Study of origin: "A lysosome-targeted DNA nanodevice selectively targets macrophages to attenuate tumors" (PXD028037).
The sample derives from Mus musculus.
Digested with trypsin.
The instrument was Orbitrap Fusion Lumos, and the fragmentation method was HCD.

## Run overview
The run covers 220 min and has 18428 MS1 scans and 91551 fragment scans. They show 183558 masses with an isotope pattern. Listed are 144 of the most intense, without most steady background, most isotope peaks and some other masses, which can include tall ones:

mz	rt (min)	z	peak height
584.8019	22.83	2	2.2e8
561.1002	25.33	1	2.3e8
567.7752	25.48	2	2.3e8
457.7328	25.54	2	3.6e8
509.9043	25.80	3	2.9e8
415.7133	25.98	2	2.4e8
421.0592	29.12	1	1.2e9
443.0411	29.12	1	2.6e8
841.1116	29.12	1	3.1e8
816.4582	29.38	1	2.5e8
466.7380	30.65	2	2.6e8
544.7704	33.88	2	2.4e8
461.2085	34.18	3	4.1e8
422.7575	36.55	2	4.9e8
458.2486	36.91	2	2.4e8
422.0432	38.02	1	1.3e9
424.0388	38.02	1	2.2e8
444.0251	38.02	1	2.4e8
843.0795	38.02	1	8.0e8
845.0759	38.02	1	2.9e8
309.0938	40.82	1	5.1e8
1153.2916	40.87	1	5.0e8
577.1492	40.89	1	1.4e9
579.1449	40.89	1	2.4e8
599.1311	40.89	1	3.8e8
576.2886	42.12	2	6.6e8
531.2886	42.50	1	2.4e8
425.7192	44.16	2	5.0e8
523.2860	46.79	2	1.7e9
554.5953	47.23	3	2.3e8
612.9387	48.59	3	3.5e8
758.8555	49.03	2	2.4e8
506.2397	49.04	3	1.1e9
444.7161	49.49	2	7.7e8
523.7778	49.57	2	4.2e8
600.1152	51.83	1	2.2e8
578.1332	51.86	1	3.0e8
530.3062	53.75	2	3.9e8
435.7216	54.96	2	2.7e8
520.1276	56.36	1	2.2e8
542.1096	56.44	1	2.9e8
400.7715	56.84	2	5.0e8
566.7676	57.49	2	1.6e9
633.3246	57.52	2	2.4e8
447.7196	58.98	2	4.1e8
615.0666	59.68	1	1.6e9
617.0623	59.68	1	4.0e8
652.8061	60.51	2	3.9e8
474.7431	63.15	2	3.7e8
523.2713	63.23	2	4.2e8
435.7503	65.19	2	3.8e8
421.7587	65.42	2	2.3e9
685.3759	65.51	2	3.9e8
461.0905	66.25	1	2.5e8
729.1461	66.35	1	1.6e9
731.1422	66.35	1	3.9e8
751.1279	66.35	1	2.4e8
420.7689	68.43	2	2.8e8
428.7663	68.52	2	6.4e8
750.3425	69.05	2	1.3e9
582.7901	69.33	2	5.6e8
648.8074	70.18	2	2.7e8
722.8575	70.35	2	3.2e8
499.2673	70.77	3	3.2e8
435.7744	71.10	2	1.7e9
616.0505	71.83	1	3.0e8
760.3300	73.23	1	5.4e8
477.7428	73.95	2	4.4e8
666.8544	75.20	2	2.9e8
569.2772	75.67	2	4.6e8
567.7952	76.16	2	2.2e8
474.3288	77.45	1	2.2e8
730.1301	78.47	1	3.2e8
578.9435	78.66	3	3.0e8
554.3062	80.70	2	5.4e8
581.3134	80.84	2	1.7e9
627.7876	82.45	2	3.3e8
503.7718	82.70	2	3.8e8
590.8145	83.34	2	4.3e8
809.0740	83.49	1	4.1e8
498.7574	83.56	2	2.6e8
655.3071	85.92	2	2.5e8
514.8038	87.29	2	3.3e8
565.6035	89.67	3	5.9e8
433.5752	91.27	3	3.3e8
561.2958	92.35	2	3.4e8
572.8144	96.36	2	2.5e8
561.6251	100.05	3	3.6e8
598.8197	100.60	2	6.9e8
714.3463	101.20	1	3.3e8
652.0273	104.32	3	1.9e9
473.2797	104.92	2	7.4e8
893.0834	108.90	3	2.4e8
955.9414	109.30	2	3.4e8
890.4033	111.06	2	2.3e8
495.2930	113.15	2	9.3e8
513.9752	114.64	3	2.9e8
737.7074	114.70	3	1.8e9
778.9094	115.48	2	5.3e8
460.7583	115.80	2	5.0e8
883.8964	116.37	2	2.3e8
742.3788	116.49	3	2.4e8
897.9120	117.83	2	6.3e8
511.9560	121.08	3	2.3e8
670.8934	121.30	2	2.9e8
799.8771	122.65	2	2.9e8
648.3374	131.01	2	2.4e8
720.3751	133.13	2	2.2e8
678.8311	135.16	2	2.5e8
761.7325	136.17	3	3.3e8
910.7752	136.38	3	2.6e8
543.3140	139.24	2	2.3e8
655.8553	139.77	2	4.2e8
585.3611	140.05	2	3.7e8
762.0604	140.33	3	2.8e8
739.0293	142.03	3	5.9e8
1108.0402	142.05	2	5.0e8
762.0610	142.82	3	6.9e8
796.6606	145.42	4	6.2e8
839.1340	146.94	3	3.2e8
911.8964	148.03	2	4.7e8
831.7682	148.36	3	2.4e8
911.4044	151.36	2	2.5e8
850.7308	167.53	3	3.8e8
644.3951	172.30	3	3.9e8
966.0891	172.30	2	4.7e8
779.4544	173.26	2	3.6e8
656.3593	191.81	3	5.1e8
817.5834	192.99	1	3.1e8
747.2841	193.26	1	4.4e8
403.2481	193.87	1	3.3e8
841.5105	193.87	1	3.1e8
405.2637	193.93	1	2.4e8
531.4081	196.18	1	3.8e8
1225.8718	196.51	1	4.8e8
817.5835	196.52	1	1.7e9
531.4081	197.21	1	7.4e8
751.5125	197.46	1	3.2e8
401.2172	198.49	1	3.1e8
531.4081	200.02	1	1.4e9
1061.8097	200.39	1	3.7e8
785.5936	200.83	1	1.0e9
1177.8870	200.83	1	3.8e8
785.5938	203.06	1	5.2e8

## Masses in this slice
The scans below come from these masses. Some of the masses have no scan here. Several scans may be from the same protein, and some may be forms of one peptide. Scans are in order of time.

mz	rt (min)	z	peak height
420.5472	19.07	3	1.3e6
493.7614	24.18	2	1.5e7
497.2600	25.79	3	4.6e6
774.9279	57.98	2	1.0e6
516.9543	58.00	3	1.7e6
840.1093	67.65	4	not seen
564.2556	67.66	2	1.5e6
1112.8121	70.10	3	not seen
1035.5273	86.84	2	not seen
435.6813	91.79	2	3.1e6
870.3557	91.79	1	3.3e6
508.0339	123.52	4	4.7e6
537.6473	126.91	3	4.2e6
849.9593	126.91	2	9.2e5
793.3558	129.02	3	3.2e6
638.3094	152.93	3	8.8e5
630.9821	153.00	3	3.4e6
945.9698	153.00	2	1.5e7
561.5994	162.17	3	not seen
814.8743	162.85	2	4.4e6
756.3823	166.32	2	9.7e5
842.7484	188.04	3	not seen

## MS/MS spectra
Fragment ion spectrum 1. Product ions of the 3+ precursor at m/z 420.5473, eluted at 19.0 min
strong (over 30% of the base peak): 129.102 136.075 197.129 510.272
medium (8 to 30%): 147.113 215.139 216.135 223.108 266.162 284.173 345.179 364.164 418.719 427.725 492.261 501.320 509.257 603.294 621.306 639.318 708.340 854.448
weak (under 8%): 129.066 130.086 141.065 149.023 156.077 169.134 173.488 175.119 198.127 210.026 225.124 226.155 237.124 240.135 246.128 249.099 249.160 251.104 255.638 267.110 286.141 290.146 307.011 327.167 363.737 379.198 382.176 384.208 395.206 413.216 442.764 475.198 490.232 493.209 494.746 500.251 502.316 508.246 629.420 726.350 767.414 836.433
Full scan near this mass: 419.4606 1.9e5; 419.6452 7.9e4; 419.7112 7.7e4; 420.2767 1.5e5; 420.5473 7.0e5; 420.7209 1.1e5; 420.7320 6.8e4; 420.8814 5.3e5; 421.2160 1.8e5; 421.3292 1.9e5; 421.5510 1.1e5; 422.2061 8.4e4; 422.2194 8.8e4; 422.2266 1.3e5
Proposed sequence: ELYSKEPEHK
P(correct): 99%
Identified fragments: 129.102: y1-H2O, 130.086: y1-NH3, 136.075: Imm-Y, 147.113: y1, 215.139: a2, 216.135: internal-SK, 223.108: internal-YS-CO, 225.124: b2-H2O, 249.099: internal-EH-H2O, 251.104: internal-YS, 255.638: y4++, 266.162: y2-H2O, 267.110: internal-EH, 284.173: y2, 327.167: internal-SKE-H2O, 345.179: internal-SKE, 364.164: internal-PEH, 379.198: internal-YSK, 384.208: y6++, 395.206: y3-H2O, 413.216: y3, 418.719: y7-H2O++, 427.725: y7++, 492.261: y4-H2O, 493.209: internal-EPEH, 500.251: y8-H2O++, 508.246: internal-YSKE, 509.257: y8++, 510.272: y4, 621.306: y5-H2O, 639.318: y5, 767.414: y6, 836.433: y7-H2O, 854.448: y7

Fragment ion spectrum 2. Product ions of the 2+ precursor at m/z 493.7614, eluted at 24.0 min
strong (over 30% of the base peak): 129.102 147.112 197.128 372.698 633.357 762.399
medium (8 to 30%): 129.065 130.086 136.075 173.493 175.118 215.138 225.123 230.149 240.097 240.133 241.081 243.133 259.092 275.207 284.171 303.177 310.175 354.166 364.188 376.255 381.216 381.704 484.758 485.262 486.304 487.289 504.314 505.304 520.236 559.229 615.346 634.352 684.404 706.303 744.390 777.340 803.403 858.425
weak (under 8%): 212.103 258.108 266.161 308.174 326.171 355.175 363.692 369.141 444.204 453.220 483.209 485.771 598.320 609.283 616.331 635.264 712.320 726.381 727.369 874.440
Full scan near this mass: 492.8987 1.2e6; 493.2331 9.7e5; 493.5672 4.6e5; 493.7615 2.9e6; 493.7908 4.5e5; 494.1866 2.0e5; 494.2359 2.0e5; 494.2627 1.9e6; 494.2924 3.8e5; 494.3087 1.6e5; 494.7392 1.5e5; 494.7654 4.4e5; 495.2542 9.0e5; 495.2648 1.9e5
Proposed sequence: [Gln->pyro-Glu]-QIEEQTKK
P(correct): 99%
Identified fragments: 129.102: y1-H2O, 130.086: y1-NH3, 147.112: y1, 197.128: a2, 215.138: internal-IE-CO, 225.123: b2, 230.149: internal-TK, 240.097: internal-EQ-H2O, 241.081: internal-EE-H2O, 243.133: internal-IE, 258.108: internal-EQ, 259.092: internal-EE, 275.207: y2, 308.174: y5-H2O++, 326.171: a3, 354.166: b3, 372.698: y6-H2O++, 376.255: y3, 381.704: y6++, 483.209: b4, 484.758: prec-H2O++, 486.304: y4-H2O, 487.289: y4-NH3, 504.314: y4, 615.346: y5-H2O, 616.331: y5-NH3, 633.357: y5, 712.320: b6, 744.390: y6-H2O, 762.399: y6

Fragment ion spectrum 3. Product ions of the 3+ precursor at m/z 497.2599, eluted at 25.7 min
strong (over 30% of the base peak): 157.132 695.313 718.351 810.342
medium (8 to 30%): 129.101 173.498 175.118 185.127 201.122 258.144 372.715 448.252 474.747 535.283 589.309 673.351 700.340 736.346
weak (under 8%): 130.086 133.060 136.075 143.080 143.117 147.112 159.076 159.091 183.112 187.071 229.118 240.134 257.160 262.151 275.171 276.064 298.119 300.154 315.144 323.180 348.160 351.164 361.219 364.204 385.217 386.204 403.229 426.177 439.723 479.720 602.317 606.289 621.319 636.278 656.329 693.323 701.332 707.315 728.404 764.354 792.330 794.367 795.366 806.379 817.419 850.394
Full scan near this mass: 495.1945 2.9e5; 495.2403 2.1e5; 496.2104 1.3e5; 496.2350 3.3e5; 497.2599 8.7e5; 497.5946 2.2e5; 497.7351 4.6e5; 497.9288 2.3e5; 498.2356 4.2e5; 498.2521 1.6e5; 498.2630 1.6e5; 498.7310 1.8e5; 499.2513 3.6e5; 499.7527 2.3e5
Proposed sequence: KKESEAVEWQQK
P(correct): 99%
Identified fragments: 129.101: b2++, 130.086: y1-NH3, 147.112: y1, 159.091: Imm-W, 257.160: y2-H2O, 258.144: y2-NH3, 275.171: y2, 300.154: internal-EAV, 351.164: y5-NH3++, 385.217: y3-H2O, 386.204: y3-NH3, 403.229: y3, 589.309: y4, 602.317: b5, 656.329: b6-NH3, 673.351: b6, 700.340: y5-H2O, 718.351: y5, 817.419: y6

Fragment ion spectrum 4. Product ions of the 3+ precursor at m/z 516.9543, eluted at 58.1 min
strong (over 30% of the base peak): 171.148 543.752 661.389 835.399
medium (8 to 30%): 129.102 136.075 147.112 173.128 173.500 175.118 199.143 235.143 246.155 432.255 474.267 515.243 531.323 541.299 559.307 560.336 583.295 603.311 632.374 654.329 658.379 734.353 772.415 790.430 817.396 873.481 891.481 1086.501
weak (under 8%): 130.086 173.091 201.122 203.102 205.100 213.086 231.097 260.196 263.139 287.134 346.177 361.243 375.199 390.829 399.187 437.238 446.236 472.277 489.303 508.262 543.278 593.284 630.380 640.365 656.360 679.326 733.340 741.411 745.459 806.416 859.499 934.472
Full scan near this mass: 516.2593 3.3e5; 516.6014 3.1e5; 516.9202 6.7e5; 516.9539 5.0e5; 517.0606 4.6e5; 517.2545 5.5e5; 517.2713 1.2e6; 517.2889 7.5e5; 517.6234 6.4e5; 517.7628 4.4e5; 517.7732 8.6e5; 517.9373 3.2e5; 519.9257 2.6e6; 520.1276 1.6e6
Proposed sequence: KITESVTETAQTIK
P(correct): 99%
Identified fragments: 129.102: y1-H2O, 130.086: y1-NH3, 147.112: y1, 260.196: y2, 361.243: y3, 437.238: y8-H2O++, 446.236: y8++, 472.277: b4, 489.303: y4, 541.299: b5-H2O, 559.307: b5, 560.336: y5, 630.380: a6, 640.365: b6-H2O, 654.329: y12++, 658.379: b6, 661.389: y6, 741.411: b7-H2O, 772.415: y7-H2O, 790.430: y7, 873.481: y8-H2O, 891.481: y8
Probably co-isolated: VVTMEVEAR [z=2] - 175.118: y1, 199.143: b2, 246.155: y2, 375.199: y3, 474.267: y4, 603.311: y5, 734.353: y6, 835.399: y7

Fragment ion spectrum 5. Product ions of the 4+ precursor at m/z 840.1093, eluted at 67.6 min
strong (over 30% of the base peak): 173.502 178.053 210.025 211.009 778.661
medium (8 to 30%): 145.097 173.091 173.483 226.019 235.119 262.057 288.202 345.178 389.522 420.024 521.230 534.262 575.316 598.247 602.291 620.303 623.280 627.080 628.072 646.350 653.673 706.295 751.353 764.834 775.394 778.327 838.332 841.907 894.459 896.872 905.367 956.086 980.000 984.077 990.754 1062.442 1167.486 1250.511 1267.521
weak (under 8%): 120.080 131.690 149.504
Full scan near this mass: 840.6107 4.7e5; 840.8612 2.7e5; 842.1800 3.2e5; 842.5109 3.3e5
Proposed sequence: TAMSTPHVAEPAENEHDEQDENGAEASAELR + a sodium ion in place of a proton (+21.982 Da) (site open)
P(correct): 40%
Identified fragments: 145.097: a2, 173.091: b2, 288.202: y2, 534.262: internal-PHVAE, 575.316: y5, 598.247: y16+++, 646.350: y6, 706.295: y13++, 775.394: y7, 778.327: y21+++, 896.872: y16++, 956.086: y26+++, 1062.442: y29+++

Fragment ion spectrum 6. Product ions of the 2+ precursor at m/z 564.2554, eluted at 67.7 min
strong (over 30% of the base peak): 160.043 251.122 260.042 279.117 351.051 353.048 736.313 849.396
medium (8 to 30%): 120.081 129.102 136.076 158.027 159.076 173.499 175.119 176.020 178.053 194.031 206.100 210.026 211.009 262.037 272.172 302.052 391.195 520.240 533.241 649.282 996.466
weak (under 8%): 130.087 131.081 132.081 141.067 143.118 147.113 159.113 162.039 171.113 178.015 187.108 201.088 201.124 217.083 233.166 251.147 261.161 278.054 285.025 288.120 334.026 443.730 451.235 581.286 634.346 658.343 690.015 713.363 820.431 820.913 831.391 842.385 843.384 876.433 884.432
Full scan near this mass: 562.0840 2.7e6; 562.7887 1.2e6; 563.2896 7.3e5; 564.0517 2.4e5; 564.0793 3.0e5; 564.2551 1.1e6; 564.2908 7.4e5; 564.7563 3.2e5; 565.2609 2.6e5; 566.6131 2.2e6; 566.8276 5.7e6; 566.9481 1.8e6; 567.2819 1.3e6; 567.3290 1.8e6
Proposed sequence: MFLSEESER
P(correct): 99%
Identified fragments: 120.081: Imm-F, 175.119: y1, 201.124: internal-LS, 217.083: internal-SE, 233.166: internal-FL-CO, 251.122: a2, 261.161: internal-FL, 279.117: b2, 391.195: y3, 520.240: y4, 649.282: y5, 736.313: y6, 831.391: y7-H2O, 849.396: y7, 996.466: y8

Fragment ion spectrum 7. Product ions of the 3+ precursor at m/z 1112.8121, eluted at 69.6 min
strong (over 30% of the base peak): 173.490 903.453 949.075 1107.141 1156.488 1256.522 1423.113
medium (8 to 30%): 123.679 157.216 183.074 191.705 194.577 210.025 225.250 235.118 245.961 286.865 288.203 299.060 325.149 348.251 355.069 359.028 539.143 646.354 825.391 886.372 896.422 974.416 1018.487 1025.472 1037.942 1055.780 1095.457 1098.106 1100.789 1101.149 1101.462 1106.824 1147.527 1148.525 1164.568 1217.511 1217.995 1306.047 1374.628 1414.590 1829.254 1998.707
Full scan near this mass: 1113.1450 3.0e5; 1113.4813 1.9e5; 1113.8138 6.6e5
Proposed sequence: TAMSTPHVAEPAENEHDEQDEN[Deamidated]GAEASAELR
P(correct): 90%
Identified fragments: 235.118: internal-PH, 288.203: y2, 646.354: y6, 825.391: b8, 886.372: y16++, 896.422: b9, 903.453: y9, 1018.487: y10, 1025.472: b10, 1037.942: b19++, 1095.457: b20++, 1107.141: prec-NH3+++, 1147.527: y11, 1148.525: y11 isotope, 1156.488: y21++, 1256.522: y23++, 1306.047: y24++, 1414.590: y26-NH3++, 1423.113: y26++

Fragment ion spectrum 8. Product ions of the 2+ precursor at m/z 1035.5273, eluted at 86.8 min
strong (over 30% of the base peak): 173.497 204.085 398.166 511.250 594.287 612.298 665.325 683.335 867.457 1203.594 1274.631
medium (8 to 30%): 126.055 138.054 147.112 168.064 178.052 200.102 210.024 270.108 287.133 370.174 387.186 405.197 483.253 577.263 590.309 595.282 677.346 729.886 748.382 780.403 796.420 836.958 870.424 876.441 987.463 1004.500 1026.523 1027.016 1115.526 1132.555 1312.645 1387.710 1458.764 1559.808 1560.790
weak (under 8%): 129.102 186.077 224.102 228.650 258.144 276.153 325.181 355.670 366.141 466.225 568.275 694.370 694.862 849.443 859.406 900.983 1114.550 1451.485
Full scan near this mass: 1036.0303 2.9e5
Proposed sequence: [Gln->pyro-Glu]-QSAQLTALAAQQQASGKEEK
P(correct): 99%
Identified fragments: 129.102: y1-H2O, 147.112: y1, 200.102: internal-AQ, 258.144: y2-H2O, 270.108: b3, 276.153: y2, 287.133: internal-SAQ, 370.174: a4, 387.186: y3-H2O, 398.166: b4, 405.197: y3, 483.253: a5, 511.250: b5, 590.309: y5, 594.287: b6-H2O, 612.298: b6, 665.325: b7-H2O, 677.346: y6, 683.335: b7, 729.886: y14++, 748.382: y7, 780.403: y15++, 796.420: b8, 849.443: b9-H2O, 859.406: y8-NH3, 867.457: b9, 876.441: y8, 900.983: y17++, 987.463: y9-NH3, 1004.500: y9, 1026.523: prec-H2O++, 1027.016: prec-NH3++, 1114.550: y10-H2O, 1115.526: y10-NH3, 1132.555: y10, 1203.594: y11, 1274.631: y12, 1387.710: y13, 1458.764: y14, 1559.808: y15

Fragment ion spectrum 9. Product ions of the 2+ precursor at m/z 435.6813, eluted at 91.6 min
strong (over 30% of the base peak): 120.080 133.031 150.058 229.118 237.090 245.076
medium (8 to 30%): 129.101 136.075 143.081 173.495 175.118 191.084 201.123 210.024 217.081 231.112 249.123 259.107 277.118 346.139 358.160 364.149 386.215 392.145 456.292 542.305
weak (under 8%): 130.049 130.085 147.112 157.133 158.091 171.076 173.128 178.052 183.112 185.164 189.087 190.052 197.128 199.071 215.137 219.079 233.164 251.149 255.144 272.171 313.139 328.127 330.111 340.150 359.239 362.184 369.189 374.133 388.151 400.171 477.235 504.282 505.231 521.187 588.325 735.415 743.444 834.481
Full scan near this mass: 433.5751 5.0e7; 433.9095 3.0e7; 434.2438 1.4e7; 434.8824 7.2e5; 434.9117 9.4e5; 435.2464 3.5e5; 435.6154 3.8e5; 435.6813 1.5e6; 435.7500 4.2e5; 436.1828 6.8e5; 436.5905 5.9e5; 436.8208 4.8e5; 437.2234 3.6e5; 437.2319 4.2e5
Proposed sequence: IDEFESM
P(correct): 90%
Identified fragments: 120.080: Imm-F, 150.058: y1, 201.123: a2, 219.079: y2-H2O, 229.118: b2, 237.090: y2, 340.150: b3-H2O, 346.139: internal-FES-H2O, 358.160: b3, 364.149: internal-FES, 374.133: internal-DEF-H2O, 392.145: internal-DEF, 477.235: a4, 505.231: b4, 521.187: internal-DEFE

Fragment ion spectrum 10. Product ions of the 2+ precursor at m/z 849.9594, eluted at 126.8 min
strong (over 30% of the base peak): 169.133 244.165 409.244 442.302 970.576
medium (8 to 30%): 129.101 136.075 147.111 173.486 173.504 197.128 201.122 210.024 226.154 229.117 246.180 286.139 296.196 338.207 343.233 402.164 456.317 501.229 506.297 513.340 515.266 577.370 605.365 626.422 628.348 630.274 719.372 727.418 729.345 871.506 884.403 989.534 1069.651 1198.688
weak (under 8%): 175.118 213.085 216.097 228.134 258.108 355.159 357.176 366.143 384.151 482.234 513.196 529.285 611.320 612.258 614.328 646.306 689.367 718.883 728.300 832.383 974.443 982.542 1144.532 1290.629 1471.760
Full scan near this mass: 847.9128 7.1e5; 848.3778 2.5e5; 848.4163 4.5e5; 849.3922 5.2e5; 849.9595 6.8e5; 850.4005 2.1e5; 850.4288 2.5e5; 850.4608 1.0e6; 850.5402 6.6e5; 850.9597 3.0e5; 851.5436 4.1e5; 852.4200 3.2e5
Proposed sequence: VEGSQEVVNMAVIVPK
P(correct): 99%
Identified fragments: 129.101: y1-H2O, 147.111: y1, 201.122: a2, 226.154: y2-H2O, 229.117: b2, 244.165: y2, 286.139: b3, 343.233: y3, 355.159: b4-H2O, 357.176: internal-QEV, 402.164: internal-EGSQ, 456.317: y4, 501.229: b5, 612.258: b6-H2O, 626.422: y6, 630.274: b6, 729.345: b7, 871.506: y8, 970.576: y9, 1069.651: y10, 1144.532: b11, 1198.688: y11

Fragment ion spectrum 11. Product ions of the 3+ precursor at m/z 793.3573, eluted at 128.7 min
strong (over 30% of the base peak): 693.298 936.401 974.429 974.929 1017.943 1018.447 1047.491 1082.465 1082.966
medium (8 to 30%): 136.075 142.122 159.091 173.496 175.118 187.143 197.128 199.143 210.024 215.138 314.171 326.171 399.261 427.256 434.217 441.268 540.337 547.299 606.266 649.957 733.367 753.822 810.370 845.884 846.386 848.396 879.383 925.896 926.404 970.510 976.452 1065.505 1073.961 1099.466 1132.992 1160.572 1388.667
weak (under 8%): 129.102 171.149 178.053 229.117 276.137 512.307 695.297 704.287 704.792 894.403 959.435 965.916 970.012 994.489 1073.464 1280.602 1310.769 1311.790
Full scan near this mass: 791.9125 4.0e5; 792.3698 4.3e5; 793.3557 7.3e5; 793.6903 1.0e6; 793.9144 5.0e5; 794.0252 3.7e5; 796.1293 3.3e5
Proposed sequence: no reliable match

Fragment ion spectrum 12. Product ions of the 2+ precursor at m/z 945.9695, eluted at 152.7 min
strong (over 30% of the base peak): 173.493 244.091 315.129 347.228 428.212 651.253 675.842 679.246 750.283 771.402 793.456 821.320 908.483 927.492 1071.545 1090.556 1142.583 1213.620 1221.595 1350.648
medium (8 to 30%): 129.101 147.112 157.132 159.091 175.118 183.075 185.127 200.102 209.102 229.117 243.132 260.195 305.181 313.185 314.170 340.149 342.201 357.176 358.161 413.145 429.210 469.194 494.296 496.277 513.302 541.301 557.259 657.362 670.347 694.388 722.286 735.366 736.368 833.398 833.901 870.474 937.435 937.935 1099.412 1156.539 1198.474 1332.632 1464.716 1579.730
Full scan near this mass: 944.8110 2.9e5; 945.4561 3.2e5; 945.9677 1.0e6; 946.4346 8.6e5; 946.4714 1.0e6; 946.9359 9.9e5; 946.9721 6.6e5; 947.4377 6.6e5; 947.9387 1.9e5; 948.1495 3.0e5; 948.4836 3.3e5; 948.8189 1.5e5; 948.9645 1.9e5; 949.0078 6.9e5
Proposed sequence: IAQDLEMYGVNYFSIK
P(correct): 99%
Identified fragments: 129.101: y1-H2O, 147.112: y1, 157.132: a2, 185.127: b2, 260.195: y2, 313.185: b3, 315.129: internal-AQD, 340.149: internal-DLE-H2O, 347.228: y3, 357.176: internal-QDL, 358.161: internal-DLE, 428.212: b4, 494.296: y4, 513.302: a5, 541.301: b5, 657.362: y5, 670.347: b6, 771.402: y6, 870.474: y7, 927.492: y8, 1090.556: y9, 1221.595: y10, 1332.632: y11-H2O, 1350.648: y11

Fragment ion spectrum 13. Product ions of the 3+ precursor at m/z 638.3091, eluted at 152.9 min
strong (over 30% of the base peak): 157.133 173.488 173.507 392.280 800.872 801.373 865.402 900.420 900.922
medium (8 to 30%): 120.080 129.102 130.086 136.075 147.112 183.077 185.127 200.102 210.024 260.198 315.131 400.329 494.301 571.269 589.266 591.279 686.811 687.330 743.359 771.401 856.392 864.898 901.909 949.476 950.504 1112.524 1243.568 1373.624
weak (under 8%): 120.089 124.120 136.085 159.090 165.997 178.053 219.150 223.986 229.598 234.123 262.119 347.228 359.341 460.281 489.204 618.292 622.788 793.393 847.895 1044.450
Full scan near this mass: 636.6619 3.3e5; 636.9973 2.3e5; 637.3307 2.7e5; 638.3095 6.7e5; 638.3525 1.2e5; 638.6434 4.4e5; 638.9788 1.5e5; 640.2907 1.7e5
Proposed sequence: none found

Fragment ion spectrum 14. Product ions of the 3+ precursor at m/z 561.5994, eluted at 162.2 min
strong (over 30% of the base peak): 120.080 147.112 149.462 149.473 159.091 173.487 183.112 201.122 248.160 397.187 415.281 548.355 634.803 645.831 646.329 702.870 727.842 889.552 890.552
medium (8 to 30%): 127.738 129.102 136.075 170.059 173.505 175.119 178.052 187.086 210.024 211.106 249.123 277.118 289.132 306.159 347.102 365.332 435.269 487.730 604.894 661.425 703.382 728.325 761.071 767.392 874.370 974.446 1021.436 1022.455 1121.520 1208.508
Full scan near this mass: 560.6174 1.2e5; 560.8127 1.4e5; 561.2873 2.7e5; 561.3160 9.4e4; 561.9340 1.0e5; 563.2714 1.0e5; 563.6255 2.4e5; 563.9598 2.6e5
Proposed sequence: EVWFFGLQYQDTK + a sodium ion in place of a proton (+21.982 Da) (site open)
P(correct): 90%
Identified fragments: 120.080: Imm-F, 129.102: y1-H2O, 136.075: Imm-Y, 147.112: y1, 159.091: Imm-W, 201.122: a2, 211.106: b2-H2O, 248.160: y2, 397.187: b3-H2O, 487.730: y8++, 634.803: y10++, 727.842: y11++, 974.446: y8, 1121.520: y9

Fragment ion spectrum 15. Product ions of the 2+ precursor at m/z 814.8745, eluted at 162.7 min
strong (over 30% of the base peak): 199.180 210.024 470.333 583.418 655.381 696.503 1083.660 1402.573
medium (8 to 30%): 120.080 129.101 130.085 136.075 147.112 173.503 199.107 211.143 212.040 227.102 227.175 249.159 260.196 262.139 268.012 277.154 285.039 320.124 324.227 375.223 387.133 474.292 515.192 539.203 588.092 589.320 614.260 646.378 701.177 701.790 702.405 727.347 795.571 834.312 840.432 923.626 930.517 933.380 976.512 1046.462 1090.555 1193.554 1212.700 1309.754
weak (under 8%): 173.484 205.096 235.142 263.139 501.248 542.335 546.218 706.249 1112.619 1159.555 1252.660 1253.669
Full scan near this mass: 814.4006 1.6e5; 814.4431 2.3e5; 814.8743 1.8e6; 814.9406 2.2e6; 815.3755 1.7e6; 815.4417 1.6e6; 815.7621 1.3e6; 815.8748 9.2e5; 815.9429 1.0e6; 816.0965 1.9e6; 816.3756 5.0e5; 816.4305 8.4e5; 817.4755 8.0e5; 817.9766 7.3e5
Proposed sequence: VEEEDRC[Carbamidomethyl]KLYC[Carbamidomethyl]K
P(correct): 50%
Identified fragments: 129.101: y1-H2O, 130.085: y1-NH3, 136.075: Imm-Y, 147.112: y1, 1046.462: b8, 1159.555: b9
Probably co-isolated: FGDPEC[Carbamidomethyl]QVILPLLK [z=2] - 205.096: b2, 260.196: y2, 320.124: b3, 470.333: y4, 546.218: b5, 583.418: y5, 696.503: y6, 706.249: b6, 795.571: y7, 834.312: b7, 923.626: y8, 933.380: b8, 1083.660: y9, 1212.700: y10, 1309.754: y11

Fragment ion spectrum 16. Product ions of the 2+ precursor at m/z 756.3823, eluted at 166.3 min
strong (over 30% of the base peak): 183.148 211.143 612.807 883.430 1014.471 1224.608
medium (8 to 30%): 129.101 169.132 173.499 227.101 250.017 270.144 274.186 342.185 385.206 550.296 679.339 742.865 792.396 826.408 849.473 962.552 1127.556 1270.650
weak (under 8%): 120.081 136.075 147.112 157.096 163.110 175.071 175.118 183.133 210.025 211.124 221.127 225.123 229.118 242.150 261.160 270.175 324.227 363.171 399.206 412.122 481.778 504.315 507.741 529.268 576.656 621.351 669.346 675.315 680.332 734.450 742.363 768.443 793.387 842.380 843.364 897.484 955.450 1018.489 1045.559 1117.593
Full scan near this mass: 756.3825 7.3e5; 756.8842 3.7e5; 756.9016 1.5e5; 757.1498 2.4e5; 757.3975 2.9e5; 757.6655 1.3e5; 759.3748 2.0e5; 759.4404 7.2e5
Proposed sequence: SSIPLMGFEFEVR
P(correct): 99%
Identified fragments: 120.081: Imm-F, 175.071: b2, 175.118: y1, 183.148: internal-IP-CO, 211.143: internal-IP, 229.118: internal-EV, 270.144: b3-H2O, 274.186: y2, 324.227: internal-IPL, 342.185: internal-PLM, 385.206: b4, 399.206: internal-PLMG, 507.741: y8++, 550.296: y4, 612.807: y10++, 669.346: y11++, 675.315: internal-PLMGFE, 679.339: y5, 826.408: y6, 883.430: y7, 1014.471: y8, 1127.556: y9, 1224.608: y10

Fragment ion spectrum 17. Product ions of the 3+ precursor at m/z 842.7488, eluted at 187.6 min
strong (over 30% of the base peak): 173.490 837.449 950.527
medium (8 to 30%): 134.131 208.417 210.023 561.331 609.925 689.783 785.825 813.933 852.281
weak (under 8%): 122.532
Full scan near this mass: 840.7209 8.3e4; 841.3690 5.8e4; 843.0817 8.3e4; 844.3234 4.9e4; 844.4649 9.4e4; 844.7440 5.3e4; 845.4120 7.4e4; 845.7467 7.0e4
Proposed sequence: EDEDDKTVM[Oxidation]DLAVVLFETATLR
P(correct): 60%
Identified fragments: 561.331: y5, 689.783: b12++, 837.449: y7, 950.527: y8

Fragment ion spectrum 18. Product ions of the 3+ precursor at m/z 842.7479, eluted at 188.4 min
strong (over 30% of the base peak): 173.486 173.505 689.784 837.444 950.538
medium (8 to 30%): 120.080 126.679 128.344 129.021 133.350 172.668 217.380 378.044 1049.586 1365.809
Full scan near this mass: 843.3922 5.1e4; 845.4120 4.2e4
Proposed sequence: EDEDDKTVM[Oxidation]DLAVVLFETATLR
P(correct): 60%
Identified fragments: 120.080: Imm-F, 689.784: b12++, 837.444: y7, 950.538: y8, 1049.586: y9

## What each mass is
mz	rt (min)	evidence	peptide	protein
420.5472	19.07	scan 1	ELYSKEPEHK	Clec12a
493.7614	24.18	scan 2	[Gln->pyro-Glu]-QIEEQTKK	Msn
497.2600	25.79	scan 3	KKESEAVEWQQK	Msn
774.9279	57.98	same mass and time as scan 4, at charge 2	KITESVTETAQTIK	Syap1
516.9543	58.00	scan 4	KITESVTETAQTIK	Syap1
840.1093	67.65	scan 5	TAMSTPHVAEPAENEHDEQDENGAEASAELR plus a sodium ion in place of a proton (+21.982 Da), site not determined (only a guess)	Msn, if the peptide is right
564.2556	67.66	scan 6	MFLSEESER	Clec12a
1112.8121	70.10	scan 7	TAMSTPHVAEPAENEHDEQDEN[Deamidated]GAEASAELR	Msn
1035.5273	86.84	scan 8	[Gln->pyro-Glu]-QSAQLTALAAQQQASGKEEK	Syap1
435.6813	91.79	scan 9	IDEFESM	Msn (or a close relative)
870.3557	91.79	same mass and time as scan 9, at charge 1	IDEFESM	Msn (or a close relative)
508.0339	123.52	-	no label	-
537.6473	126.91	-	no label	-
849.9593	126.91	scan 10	VEGSQEVVNMAVIVPK	Wdfy2
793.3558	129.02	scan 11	no label	-
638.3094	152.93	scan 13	no label	-
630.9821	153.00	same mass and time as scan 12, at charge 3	IAQDLEMYGVNYFSIK	Msn
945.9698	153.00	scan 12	IAQDLEMYGVNYFSIK	Msn
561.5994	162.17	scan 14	EVWFFGLQYQDTK with a sodium ion in place of a proton (+21.982 Da) (unlocalised)	Msn
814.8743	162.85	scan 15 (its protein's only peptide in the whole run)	VEEEDRC[Carbamidomethyl]KLYC[Carbamidomethyl]K (uncertain)	Adamts18, if the peptide is right (rests on one peptide)
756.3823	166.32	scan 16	SSIPLMGFEFEVR	Wdfy2
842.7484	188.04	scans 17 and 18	EDEDDKTVM[Oxidation]DLAVVLFETATLR (uncertain)	Hsp90b1, if the peptide is right

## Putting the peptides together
- Scans 1 and 6: 2 peptides of C-type lectin domain family 12 member A (Clec12a, Q504P2). These scans cover residues 120-129 and 207-215 of its 267 residues.
- Scans 2, 3, 7, 9, 12 and 14: 6 peptides of Moesin (Msn, P26041). These scans cover residues 41-53, 194-209, 353-360, 437-448, 465-495 and 571-577 of its 577 residues. 1 of the peptides could also come from a close relative. Scan 5 may belong here too.
- Scans 4 and 8: 2 peptides of Synapse-associated protein 1 (Syap1, Q9D5V6). These scans cover residues 85-98 and 225-244 of its 365 residues.
- Scans 10 and 16: 2 peptides of WD repeat and FYVE domain-containing protein 2 (Wdfy2, Q8BUB4). These scans cover residues 20-35 and 330-342 of its 400 residues.